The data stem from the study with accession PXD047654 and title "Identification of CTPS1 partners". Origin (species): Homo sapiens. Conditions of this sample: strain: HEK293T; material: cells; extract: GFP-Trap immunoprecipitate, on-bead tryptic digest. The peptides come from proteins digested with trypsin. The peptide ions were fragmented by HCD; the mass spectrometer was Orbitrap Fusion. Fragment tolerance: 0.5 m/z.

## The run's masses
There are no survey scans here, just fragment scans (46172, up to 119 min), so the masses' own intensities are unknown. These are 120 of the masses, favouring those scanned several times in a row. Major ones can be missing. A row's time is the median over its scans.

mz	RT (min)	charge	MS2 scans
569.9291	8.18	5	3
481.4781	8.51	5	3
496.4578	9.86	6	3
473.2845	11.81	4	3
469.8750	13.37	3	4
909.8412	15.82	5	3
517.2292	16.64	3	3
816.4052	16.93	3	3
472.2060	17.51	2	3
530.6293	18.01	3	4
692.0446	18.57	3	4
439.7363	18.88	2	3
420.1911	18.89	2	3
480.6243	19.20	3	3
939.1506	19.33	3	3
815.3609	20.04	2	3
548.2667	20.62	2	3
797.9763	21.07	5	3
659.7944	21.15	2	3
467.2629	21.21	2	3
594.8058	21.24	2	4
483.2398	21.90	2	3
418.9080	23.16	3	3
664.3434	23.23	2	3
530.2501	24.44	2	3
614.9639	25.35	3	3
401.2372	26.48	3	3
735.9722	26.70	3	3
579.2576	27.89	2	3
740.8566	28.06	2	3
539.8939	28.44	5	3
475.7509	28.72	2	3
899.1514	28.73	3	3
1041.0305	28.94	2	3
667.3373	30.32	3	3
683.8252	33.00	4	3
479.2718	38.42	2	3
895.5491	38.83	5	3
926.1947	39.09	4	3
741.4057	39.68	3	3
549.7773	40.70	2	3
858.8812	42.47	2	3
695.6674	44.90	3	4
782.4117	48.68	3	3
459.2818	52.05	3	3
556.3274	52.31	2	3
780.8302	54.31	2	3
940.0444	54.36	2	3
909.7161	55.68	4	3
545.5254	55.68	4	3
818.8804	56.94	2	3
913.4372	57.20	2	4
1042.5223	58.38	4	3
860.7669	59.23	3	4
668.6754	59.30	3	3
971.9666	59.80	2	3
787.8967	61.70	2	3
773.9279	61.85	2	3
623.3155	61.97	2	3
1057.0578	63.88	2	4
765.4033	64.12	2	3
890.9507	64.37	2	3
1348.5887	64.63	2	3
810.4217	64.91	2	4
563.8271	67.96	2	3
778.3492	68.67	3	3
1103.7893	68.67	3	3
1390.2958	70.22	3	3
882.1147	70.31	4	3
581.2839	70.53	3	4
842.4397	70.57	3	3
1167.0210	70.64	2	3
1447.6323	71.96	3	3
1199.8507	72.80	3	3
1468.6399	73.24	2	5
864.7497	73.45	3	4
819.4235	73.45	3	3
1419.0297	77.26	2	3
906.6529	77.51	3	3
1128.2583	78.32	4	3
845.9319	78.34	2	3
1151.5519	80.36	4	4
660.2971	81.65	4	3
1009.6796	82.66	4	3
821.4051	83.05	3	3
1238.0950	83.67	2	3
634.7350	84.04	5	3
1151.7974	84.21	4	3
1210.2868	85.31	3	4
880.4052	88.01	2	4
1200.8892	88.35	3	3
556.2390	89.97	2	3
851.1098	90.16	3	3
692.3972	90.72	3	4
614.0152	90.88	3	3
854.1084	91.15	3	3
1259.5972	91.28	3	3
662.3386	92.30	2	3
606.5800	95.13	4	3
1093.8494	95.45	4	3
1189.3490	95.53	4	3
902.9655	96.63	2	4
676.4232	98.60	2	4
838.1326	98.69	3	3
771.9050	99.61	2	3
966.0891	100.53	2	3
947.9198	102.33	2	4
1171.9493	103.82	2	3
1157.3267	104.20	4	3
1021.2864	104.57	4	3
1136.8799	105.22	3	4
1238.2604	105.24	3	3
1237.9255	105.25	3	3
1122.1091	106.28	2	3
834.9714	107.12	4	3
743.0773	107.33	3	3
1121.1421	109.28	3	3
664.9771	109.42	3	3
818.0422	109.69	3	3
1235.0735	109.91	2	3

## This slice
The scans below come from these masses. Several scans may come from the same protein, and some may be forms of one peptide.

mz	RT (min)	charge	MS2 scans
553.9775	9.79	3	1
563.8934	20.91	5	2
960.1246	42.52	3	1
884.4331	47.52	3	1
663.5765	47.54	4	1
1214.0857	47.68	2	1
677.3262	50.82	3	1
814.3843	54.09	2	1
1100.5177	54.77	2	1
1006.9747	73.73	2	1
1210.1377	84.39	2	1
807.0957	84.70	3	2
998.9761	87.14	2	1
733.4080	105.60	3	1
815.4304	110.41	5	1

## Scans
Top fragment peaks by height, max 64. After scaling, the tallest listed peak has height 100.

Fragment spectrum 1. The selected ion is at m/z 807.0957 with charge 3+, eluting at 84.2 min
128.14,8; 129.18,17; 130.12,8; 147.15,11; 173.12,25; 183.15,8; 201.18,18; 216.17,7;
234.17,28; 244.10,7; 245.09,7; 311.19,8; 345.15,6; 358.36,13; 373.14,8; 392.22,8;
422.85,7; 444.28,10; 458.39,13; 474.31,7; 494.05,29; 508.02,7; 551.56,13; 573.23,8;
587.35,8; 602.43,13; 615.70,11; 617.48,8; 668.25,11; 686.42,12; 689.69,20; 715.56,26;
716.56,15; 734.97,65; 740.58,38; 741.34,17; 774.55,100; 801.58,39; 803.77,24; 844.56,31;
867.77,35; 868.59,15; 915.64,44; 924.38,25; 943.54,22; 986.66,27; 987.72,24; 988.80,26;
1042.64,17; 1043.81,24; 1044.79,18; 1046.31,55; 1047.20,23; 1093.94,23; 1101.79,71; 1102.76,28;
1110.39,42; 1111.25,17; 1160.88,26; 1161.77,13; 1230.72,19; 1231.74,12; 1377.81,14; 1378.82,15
Peak labels:
y1	147.15
y2	234.17
y5	602.43
y6	715.56
y6 2+	358.36
y7	844.56
y7 2+	422.85
y8	915.64
y8 2+	458.39
y9	986.66
y9 2+	494.05
y10	1101.79
y10 2+	551.56
y11	1230.72
y12	1377.81
y12 2+	689.69
y14 2+	803.77
y15 2+	867.77
y16 2+	924.38
y17 2+	988.80
y18 2+	1046.31
y19 2+	1110.39
y19 3+	740.58
y20 2+	1160.88
y20 3+	774.55
b2	201.18
b4	444.28
b5	573.23
b6	686.42
b8	943.54
b9	1042.64
b19 2+	1093.94
y1-H2O	129.18
y2-H2O	216.17
b2-H2O	183.15
b3-H2O	311.19
a2	173.12
y6 iso1	716.56
y10 iso1	1102.76
y11 iso1	1231.74
y12 iso1	1378.82
Assignment: VTQDELKEVFEDAAEIRLVSK, 0.99
Protein: Nucleolin (NCL, P19338)

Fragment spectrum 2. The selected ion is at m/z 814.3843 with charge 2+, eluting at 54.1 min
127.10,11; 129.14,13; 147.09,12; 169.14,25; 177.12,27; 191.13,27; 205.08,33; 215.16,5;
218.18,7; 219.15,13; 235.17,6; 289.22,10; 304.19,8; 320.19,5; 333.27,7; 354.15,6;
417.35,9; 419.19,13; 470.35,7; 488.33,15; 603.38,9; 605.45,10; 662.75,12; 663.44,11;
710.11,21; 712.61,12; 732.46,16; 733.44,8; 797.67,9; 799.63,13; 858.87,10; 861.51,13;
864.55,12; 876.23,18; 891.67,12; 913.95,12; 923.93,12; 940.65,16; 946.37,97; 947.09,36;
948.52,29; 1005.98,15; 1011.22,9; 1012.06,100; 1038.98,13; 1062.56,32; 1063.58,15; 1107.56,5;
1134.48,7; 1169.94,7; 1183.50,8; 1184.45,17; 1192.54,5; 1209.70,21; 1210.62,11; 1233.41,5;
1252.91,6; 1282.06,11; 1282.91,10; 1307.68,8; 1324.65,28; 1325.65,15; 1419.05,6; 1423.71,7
Peak labels:
y1	147.09
y2	218.18
y3	289.22
y4	417.35
y5	488.33
y6	603.38
y7	732.46
y8	861.51
y9	948.52
y10	1062.56
y11	1209.70
y11 2+	605.45
y12	1324.65
y13	1423.71
y13 2+	712.61
b2	205.08
b3	304.19
b4	419.19
y1-H2O	129.14
y5-H2O	470.35
y11-NH3	1192.54
y12-NH3	1307.68
a2	177.12
a11	1183.50
y7 iso1	733.44
y10 iso1	1063.58
y11 iso1	1210.62
y12 iso1	1325.65
Assignment: GFVDFNSEEDAKAAK, 0.99
Protein: Nucleolin (NCL, P19338)

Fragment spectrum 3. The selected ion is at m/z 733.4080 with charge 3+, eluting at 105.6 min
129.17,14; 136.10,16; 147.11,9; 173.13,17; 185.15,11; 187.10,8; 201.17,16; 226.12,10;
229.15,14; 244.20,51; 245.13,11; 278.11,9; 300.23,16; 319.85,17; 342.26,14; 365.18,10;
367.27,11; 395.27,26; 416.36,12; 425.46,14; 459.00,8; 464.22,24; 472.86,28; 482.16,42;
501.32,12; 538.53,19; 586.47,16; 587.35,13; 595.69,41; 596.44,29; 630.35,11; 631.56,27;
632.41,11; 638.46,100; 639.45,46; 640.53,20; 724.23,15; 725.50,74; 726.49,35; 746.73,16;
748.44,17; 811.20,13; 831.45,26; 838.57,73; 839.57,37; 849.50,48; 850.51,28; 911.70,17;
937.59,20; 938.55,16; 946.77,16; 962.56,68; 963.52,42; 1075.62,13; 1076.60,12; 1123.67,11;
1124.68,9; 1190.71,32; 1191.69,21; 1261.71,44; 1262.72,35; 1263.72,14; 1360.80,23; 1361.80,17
Peak labels:
y1	147.11
y2	244.20
y6	638.46
y6 2+	319.85
y7	725.50
y8	838.57
y9	937.59
y11	1123.67
b3 2+	201.17
b6	748.44
b7	849.50
b7 2+	425.46
b8	962.56
b8 2+	482.16
b9	1075.62
b9 2+	538.53
b10	1190.71
b10 2+	595.69
b11	1261.71
b11 2+	631.56
b12	1360.80
y1-H2O	129.17
b7-H2O	831.45
y6 iso1	639.45
y7 iso1	726.49
y8 iso1	839.57
b7 iso1	850.51
y9 iso1	938.55
b8 iso1	963.52
y11 iso1	1124.68
b10 iso1	1191.69
b11 iso1	1262.72
b12 iso1	1361.80
Assignment: DERISFTILDAVISPPTVPK, 0.99
Protein: DNA-directed RNA polymerase I subunit RPA2 (POLR1B, Q9H9Y6)

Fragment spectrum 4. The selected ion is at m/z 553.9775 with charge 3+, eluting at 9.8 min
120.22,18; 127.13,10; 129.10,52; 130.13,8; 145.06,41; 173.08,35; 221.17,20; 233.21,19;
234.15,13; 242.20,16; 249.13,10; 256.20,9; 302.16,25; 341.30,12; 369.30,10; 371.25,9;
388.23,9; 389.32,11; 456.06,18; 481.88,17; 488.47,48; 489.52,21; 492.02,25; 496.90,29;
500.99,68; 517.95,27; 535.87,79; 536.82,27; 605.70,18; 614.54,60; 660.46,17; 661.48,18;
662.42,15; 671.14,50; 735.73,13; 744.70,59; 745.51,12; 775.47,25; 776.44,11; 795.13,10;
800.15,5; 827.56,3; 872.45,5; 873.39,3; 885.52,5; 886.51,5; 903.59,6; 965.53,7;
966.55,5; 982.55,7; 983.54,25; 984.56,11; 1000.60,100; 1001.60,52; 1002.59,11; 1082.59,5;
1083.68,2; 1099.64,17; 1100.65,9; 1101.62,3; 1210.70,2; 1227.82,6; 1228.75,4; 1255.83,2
Peak labels:
y6	661.48
y7	775.47
y7 2+	388.23
y8	903.59
y9	1000.60
y9 2+	500.99
y10	1099.64
y11	1227.82
y11 2+	614.54
y12 2+	671.14
y13 2+	744.70
y13 3+	496.90
y14 2+	795.13
b2	173.08
b6	660.46
y1-H2O	129.10
y8-NH3	886.51
y9-NH3	983.54
y10-NH3	1082.59
y11-NH3	1210.70
a2	145.06
b3-H2O or y8 3+	302.16
immonium F	120.22
y7 iso1	776.44
y9-NH3 iso1	984.56
y9 iso1	1001.60
y10-NH3 iso1	1083.68
y10 iso1	1100.65
y11 iso1	1228.75
Assignment: ATFIKVPQNQNGKSK, 0.99
Protein: Nucleolin (NCL, P19338)

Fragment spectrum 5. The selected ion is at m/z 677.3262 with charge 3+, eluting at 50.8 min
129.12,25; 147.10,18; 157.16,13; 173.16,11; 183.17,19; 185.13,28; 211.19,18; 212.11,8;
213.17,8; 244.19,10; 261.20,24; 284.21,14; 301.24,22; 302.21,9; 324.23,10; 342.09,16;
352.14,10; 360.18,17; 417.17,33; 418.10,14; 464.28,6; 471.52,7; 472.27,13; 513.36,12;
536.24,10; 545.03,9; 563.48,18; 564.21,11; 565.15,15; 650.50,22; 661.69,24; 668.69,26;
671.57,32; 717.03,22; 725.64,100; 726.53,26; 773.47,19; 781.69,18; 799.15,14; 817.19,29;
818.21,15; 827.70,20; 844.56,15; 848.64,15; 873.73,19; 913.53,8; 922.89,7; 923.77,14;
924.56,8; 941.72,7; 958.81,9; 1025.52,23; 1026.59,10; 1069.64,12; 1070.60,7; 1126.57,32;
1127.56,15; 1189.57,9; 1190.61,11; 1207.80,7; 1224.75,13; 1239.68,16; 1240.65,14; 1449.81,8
Peak labels:
y1	147.10
y2	261.20
y8	1025.52
y8 2+	513.36
y9	1126.57
y10	1239.68
y12	1449.81
y12 2+	725.64
y13 2+	799.15
y14 2+	827.70
y1-H2O	129.12
y2-NH3	244.19
b3-NH3	360.18
b4-NH3	417.17
b7-H2O	773.47
b5-NH3 or y9 2+	564.21
p-H2O 3+	671.57
y8 iso1	1026.59
y9 iso1	1127.56
y10 iso1	1240.65
Assignment: QTM(+15.99)GFPLLTYQDRSDNK, 0.99
Protein: DNA-directed RNA polymerase I subunit RPA2 (POLR1B, Q9H9Y6)

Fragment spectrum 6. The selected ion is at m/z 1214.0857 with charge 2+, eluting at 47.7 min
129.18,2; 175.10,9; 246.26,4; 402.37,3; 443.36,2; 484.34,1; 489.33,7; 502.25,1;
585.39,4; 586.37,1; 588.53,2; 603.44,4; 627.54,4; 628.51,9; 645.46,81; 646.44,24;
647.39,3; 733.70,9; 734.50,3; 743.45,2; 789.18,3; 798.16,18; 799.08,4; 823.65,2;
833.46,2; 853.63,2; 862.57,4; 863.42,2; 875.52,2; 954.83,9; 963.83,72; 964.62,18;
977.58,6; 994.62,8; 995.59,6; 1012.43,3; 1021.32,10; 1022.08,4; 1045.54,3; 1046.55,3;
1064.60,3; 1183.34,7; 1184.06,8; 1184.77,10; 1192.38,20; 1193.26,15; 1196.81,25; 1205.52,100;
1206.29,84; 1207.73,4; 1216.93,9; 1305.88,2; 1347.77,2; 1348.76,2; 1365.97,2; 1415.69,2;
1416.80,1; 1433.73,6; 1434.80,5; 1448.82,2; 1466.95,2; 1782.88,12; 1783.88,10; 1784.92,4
Peak labels:
y1	175.10
y2	246.26
y3	402.37
y6	645.46
y9	994.62
y13 2+	733.70
y14 2+	798.16
y15 2+	862.57
y17 2+	963.83
y18 2+	1021.32
b5	502.25
b6	603.44
b8	833.46
b13	1433.73
b16	1782.88
y6-H2O	627.54
y6-NH3	628.51
y7-NH3	743.45
y9-NH3	977.58
y12-NH3	1347.77
y13-NH3	1448.82
b6-H2O	585.39
b10-H2O	1045.54
b13-H2O	1415.69
p-H2O 2+	1205.52
b6-H2O iso1	586.37
y6 iso1	646.44
b10-H2O iso1	1046.55
y12-NH3 iso1	1348.76
b13 iso1	1434.80
b16 iso1	1783.88
Assignment: GLSEDTTEETLKESFDGSVRAR, 0.99
Protein: Nucleolin (NCL, P19338)

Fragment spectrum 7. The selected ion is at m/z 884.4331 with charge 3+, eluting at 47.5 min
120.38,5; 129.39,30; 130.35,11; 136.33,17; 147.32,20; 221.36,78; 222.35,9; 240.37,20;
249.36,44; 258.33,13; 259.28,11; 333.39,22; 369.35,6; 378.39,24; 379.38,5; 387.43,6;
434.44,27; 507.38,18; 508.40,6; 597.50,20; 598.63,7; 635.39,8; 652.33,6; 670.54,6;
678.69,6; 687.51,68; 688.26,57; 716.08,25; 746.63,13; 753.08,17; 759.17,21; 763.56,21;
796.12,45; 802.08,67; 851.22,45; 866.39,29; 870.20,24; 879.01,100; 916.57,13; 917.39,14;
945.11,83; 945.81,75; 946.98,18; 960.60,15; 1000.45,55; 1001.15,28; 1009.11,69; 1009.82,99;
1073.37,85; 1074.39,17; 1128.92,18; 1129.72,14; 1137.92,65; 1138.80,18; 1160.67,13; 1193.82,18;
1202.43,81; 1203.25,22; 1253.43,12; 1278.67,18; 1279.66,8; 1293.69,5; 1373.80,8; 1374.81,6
Peak labels:
y1	147.32
y3	333.39
y4	434.44
y5	597.50
y8	960.60
y10	1160.67
y12	1373.80
y12 2+	687.51
y15 2+	866.39
y16 2+	916.57
y17 2+	945.11
y18 2+	1009.11
y19 2+	1073.37
y19 3+	716.08
y20 2+	1137.92
y20 3+	759.17
y21 2+	1202.43
y22 3+	851.22
b2	249.36
b3	378.39
b4	507.38
b5	635.39
b6	763.56
b11	1278.67
b13 2+	746.63
b22 2+	1253.43
y2-H2O	258.33
y12-H2O 2+	678.69
y20-H2O 2+	1128.92
a2	221.36
immonium F	120.38
immonium Y	136.33
b3 iso1	379.38
b4 iso1	508.40
y5 iso1	598.63
b11 iso1	1279.66
y12 iso1	1374.81
Assignment: TFEEKQGTEIDGRSISLYYTGEK, 0.99
Protein: Nucleolin (NCL, P19338)

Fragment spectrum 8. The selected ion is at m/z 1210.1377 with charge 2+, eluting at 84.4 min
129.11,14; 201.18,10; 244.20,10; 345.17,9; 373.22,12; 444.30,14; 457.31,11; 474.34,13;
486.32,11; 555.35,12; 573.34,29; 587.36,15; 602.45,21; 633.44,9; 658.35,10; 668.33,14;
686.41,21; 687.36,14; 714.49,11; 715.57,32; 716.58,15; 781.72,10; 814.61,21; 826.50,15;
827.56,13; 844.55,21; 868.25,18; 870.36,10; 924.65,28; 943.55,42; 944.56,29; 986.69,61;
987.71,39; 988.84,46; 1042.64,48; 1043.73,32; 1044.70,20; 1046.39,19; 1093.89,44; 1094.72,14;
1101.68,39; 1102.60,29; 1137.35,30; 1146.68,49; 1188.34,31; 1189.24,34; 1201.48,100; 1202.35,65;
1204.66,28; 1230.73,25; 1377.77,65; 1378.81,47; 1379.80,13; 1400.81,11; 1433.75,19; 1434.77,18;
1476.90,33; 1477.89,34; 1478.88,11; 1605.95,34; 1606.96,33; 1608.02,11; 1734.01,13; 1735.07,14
Same neutral mass as scan 1, at another charge and at about the same time. Shared peaks include scan 1's y6, y7, y9, y10, y11, y12, y17 2+ and y18 2+.
Peak labels:
y5	602.45
y6	715.57
y7	844.55
y9	986.69
y10	1101.68
y11	1230.73
y12	1377.77
y13	1476.90
y14	1605.95
y15	1734.01
y17 2+	988.84
y18 2+	1046.39
b2	201.18
b4	444.30
b5	573.34
b6	686.41
b7	814.61
b8	943.55
b9	1042.64
b12	1433.75
b19 2+	1093.89
b20 2+	1137.35
y1-H2O	129.11
y7-H2O	826.50
b5-H2O	555.35
b6-H2O	668.33
a6	658.35
p-H2O 2+	1201.48
y6 iso1	716.58
b8 iso1	944.56
y9 iso1	987.71
b9 iso1	1043.73
y10 iso1	1102.60
y12 iso1	1378.81
b12 iso1	1434.77
y13 iso1	1477.89
y14 iso1	1606.96
y15 iso1	1735.07
Assignment: VTQDELKEVFEDAAEIRLVSK, 0.99
Protein: Nucleolin (NCL, P19338)

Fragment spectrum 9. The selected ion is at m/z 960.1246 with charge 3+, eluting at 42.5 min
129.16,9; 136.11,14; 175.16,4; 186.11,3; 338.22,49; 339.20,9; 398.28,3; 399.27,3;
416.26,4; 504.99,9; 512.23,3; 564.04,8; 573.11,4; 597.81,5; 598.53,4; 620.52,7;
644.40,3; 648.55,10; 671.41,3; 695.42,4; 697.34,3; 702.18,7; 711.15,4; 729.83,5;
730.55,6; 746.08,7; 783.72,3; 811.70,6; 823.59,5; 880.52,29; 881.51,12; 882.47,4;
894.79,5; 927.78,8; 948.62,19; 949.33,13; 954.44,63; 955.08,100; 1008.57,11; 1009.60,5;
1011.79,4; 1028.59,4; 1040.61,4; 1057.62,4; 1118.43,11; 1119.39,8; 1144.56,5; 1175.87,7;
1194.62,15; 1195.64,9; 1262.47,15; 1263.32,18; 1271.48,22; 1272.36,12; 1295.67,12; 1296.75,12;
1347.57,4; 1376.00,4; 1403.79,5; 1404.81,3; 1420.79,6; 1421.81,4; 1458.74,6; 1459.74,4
Peak labels:
y1	175.16
y2	338.22
y5	695.42
y7	880.52
y8	1008.57
y8 2+	504.99
y10	1194.62
y10 2+	597.81
y11	1295.67
y11 2+	648.55
y12	1458.74
y12 2+	729.83
y13 2+	811.70
y17 2+	1011.79
y19 2+	1118.43
y20 2+	1175.87
y24 2+	1376.00
b2	186.11
b4	416.26
b6	644.40
b10	1057.62
b11	1144.56
b13	1420.79
b13 2+	711.15
b19 2+	1028.59
b23 2+	1271.48
b4-H2O	398.28
b5-NH3	512.23
b10-NH3	1040.61
b11-H2O 2+	564.04
b12-H2O 2+	620.52
b13-NH3	1403.79
b23-H2O 2+ or b23-NH3 2+	1262.47
p-H2O 3+	954.44
immonium Y	136.11
y7 iso1	881.51
y8 iso1	1009.60
y10 iso1	1195.64
b13-NH3 iso1	1404.81
b13 iso1	1421.81
y12 iso1	1459.74
Assignment: QGTEIDGRSISLYYTGEKGQNQDYR, 0.99
Protein: Nucleolin (NCL, P19338)

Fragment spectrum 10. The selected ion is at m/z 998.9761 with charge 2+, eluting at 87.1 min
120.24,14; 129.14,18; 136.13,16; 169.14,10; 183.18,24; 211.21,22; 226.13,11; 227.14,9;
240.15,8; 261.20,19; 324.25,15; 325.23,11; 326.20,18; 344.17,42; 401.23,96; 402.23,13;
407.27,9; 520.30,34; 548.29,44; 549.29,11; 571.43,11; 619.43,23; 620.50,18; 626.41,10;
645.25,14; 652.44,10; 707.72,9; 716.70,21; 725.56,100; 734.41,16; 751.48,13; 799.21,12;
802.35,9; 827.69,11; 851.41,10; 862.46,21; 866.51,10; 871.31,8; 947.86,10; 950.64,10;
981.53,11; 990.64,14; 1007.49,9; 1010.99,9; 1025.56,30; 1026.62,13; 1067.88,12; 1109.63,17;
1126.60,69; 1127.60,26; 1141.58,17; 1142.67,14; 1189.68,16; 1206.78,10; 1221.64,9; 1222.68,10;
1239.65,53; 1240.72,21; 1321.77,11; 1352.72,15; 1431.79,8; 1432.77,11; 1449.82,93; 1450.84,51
Relative to scan 5, the neutral mass is about 33.02 Da lighter. Recurring here: that scan's y2, y8, y9, y10, y12, y12 2+, y13 2+ and y14 2+.
Peak labels:
y2	261.20
y5	619.43
y6	734.41
y7	862.46
y8	1025.56
y9	1126.60
y10	1239.65
y11	1352.72
y12	1449.82
y12 2+	725.56
y13 2+	799.21
y14 2+	827.69
b3	344.17
b4	401.23
b5	548.29
b6	645.25
y1-H2O	129.14
y8-H2O	1007.49
y10-H2O	1221.64
y10-NH3	1222.68
y12-H2O	1431.79
y12-NH3	1432.77
b3-H2O	326.20
a5	520.30
immonium F	120.24
immonium Y	136.13
b4 iso1	402.23
b5 iso1	549.29
y8 iso1	1026.62
y9 iso1	1127.60
y10 iso1	1240.72
y12 iso1	1450.84
Assignment: (-17.03)-QTMGFPLLTYQDRSDNK, 0.99
Protein: DNA-directed RNA polymerase I subunit RPA2 (POLR1B, Q9H9Y6)

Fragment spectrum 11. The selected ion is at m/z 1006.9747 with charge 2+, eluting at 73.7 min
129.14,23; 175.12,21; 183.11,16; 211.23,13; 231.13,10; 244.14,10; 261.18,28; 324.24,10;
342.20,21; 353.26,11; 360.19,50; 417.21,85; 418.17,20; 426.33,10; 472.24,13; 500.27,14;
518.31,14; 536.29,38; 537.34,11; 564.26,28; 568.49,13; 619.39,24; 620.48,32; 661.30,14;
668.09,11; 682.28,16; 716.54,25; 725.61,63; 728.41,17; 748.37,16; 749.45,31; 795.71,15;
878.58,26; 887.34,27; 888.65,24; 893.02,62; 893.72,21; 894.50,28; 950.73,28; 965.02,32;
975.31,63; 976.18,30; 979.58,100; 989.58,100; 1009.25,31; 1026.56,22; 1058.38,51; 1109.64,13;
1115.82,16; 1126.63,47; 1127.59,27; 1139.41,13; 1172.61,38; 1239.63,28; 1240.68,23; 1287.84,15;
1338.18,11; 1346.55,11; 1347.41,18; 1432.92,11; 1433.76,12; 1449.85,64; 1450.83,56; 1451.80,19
Compared with scan 10, this peptide measures about 16.00 Da heavier. The peaks in common include that scan's y2, y5, y9, y10, y12 and y12 2+. Moved by the same mass: scan 10's b3 to 360.19, b4 to 417.21, b5 to 564.26, b6 to 661.30.
Peak labels:
y2	261.18
y5	619.39
y9	1126.63
y10	1239.63
y10 2+	620.48
y12	1449.85
y12 2+	725.61
b3	360.19
b4	417.21
b5	564.26
b6	661.30
b8	887.34
y1-H2O	129.14
y2-NH3	244.14
b3-H2O	342.20
a5	536.29
b4 iso1	418.17
y9 iso1	1127.59
y10 iso1	1240.68
y12 iso1	1450.83
Assignment: (-17.03)-QTM(+15.99)GFPLLTYQDRSDNK, 0.99
Protein: DNA-directed RNA polymerase I subunit RPA2 (POLR1B, Q9H9Y6)

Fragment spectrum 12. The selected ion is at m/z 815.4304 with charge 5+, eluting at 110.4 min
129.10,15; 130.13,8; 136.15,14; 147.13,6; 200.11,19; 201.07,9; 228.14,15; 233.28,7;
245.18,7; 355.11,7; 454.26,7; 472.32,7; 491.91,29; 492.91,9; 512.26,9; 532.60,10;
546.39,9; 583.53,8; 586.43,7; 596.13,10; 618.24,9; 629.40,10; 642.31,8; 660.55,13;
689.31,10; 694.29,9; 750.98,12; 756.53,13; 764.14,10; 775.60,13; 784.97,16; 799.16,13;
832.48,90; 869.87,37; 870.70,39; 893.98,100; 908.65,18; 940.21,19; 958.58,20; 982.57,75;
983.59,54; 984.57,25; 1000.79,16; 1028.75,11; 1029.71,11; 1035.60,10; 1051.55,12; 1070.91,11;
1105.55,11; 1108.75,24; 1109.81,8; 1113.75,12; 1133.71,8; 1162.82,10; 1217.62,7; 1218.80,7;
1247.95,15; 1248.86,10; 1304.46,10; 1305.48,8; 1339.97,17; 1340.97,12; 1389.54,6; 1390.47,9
Peak labels:
y1	147.13
y4	512.26
y8	982.57
y8 2+	491.91
b10 2+	546.39
b11 2+	596.13
b12 2+	660.55
b20 3+	756.53
b21 2+	1162.82
b21 3+	775.60
b23 2+	1247.95
b23 3+	832.48
b24 2+	1304.46
b24 3+	869.87
b25 2+	1339.97
y1-H2O	129.10
y18-H2O 2+	958.58
a3	228.14
immonium Y	136.15
y8 iso1	983.59
Assignment: AALQELTRAHVESFNYAVHEGLGLAVQAIPPFEFAFK isolated at M+2, 0.90
Protein: DNA-directed RNA polymerase I subunit RPA2 (POLR1B, Q9H9Y6)

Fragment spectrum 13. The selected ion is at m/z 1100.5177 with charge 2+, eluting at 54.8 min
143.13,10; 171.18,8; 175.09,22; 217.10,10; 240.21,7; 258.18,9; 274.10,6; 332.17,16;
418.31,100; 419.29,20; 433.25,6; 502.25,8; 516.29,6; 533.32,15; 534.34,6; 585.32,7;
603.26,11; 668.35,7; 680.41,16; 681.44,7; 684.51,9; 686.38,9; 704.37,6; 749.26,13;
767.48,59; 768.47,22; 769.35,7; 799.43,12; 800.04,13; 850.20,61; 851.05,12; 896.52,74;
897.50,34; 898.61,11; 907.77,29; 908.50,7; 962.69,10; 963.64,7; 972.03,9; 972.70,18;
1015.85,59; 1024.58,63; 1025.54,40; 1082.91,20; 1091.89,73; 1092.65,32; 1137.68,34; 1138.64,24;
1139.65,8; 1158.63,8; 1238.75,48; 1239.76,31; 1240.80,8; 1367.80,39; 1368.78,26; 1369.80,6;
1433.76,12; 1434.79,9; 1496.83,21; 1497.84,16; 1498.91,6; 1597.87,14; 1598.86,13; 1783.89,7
Relative to scan 6, the neutral mass is about 227.14 Da lighter. The peaks in common include scan 6's b5, b6, b13 and y1. Moved by the same mass, divided by the ion's charge: that scan's y6 to 418.31 (y4 here), y9 to 767.48 (y7 here), y14 2+ to 684.51 (y12 2+ here), y15 2+ to 749.26 (y13 2+ here), y17 2+ to 850.20 (y15 2+ here).
Peak labels:
y1	175.09
y2	274.10
y4	418.31
y5	533.32
y6	680.41
y7	767.48
y8	896.52
y9	1024.58
y10	1137.68
y11	1238.75
y12	1367.80
y12 2+	684.51
y13	1496.83
y13 2+	749.26
y14	1597.87
y14 2+	799.43
y15 2+	850.20
y16 2+	907.77
y17 2+	972.03
y18 2+	1015.85
b2	171.18
b3	258.18
b5	502.25
b6	603.26
b7	704.37
b13	1433.76
y5-NH3	516.29
b3-H2O	240.21
b6-H2O	585.32
b7-H2O	686.38
b11-H2O	1158.63
a2	143.13
p-H2O 2+	1091.89
y4 iso1	419.29
y5 iso1	534.34
y6 iso1	681.44
y7 iso1	768.47
y8 iso1	897.50
y9 iso1	1025.54
y10 iso1	1138.64
y11 iso1	1239.76
y12 iso1	1368.78
b13 iso1	1434.79
y13 iso1	1497.84
y14 iso1	1598.86
Assignment: GLSEDTTEETLKESFDGSVR, 0.99
Protein: Nucleolin (NCL, P19338)

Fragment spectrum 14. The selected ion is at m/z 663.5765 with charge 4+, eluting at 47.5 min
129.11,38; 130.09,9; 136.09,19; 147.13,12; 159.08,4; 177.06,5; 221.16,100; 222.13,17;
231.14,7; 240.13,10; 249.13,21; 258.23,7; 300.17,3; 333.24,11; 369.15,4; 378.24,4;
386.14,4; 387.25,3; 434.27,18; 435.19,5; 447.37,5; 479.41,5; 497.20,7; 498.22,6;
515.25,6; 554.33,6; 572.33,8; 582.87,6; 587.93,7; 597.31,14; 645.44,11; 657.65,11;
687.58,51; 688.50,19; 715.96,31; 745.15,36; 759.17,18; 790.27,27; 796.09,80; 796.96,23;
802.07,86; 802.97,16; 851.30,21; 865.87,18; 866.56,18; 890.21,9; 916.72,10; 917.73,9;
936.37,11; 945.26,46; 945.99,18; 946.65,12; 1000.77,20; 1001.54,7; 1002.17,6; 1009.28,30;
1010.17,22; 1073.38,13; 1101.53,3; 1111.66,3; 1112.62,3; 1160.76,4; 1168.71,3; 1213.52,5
The same neutral mass as scan 7, in a different charge state and at about the same time. Recurring here: scan 7's y3, y4, y5, y12 2+, y16 2+, y17 2+, y18 2+ and y19 3+.
Peak labels:
y1	147.13
y3	333.24
y4	434.27
y5	597.31
y12 2+	687.58
y13 2+	745.15
y13 3+	497.20
y15 2+	865.87
y16 2+	916.72
y17 2+	945.26
y18 2+	1009.28
y19 3+	715.96
b2	249.13
b3	378.24
b14 2+	790.27
b16 2+	890.21
b17 2+	946.65
y1-H2O	129.11
y2-H2O	258.23
b2-H2O	231.14
a2	221.16
y19 2+ or y9	1073.38
immonium Y	136.09
y4 iso1	435.19
Assignment: TFEEKQGTEIDGRSISLYYTGEK, 0.99
Protein: Nucleolin (NCL, P19338)

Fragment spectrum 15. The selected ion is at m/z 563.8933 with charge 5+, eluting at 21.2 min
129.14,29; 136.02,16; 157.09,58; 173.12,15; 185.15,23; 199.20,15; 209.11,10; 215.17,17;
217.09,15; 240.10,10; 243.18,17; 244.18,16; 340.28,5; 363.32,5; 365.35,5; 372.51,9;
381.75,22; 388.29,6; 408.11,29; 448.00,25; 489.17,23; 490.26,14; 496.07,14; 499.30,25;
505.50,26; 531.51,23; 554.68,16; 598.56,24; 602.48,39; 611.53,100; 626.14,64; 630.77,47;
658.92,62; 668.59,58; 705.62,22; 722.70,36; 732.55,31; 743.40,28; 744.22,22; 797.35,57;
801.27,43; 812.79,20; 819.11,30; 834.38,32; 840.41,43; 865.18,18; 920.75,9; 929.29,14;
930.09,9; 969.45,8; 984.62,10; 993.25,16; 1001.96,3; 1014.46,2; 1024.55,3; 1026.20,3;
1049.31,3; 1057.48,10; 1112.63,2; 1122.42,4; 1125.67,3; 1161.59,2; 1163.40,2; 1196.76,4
Peak labels: nothing assigned
Assignment: unknown

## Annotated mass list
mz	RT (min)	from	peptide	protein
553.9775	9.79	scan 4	ATFIKVPQNQNGKSK	NCL
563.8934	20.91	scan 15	not assigned	-
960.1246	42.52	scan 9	QGTEIDGRSISLYYTGEKGQNQDYR	NCL
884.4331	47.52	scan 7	TFEEKQGTEIDGRSISLYYTGEK	NCL
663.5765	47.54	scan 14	TFEEKQGTEIDGRSISLYYTGEK	NCL
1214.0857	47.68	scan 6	GLSEDTTEETLKESFDGSVRAR	NCL
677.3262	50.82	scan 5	QTM(+15.99)GFPLLTYQDRSDNK	POLR1B
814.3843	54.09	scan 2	GFVDFNSEEDAKAAK	NCL
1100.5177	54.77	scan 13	GLSEDTTEETLKESFDGSVR	NCL
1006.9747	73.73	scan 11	(-17.03)-QTM(+15.99)GFPLLTYQDRSDNK	POLR1B
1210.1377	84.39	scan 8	VTQDELKEVFEDAAEIRLVSK	NCL
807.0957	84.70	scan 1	VTQDELKEVFEDAAEIRLVSK	NCL
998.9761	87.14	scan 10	(-17.03)-QTMGFPLLTYQDRSDNK	POLR1B
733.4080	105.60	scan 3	DERISFTILDAVISPPTVPK	POLR1B
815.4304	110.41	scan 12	AALQELTRAHVESFNYAVHEGLGLAVQAIPPFEFAFK isolated at M+2	POLR1B

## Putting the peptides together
- Scans 1, 2, 4, 6, 7, 8, 9, 13 and 14: 7 peptides of Nucleolin (NCL, P19338). These scans cover residues 404-424, 445-474, 509-523, 578-599 and 613-627 of its 710 residues.
- Scans 3, 5, 10, 11 and 12: 3 peptides of DNA-directed RNA polymerase I subunit RPA2 (POLR1B, Q9H9Y6). These scans cover residues 33-89 and 694-710 of its 1135 residues.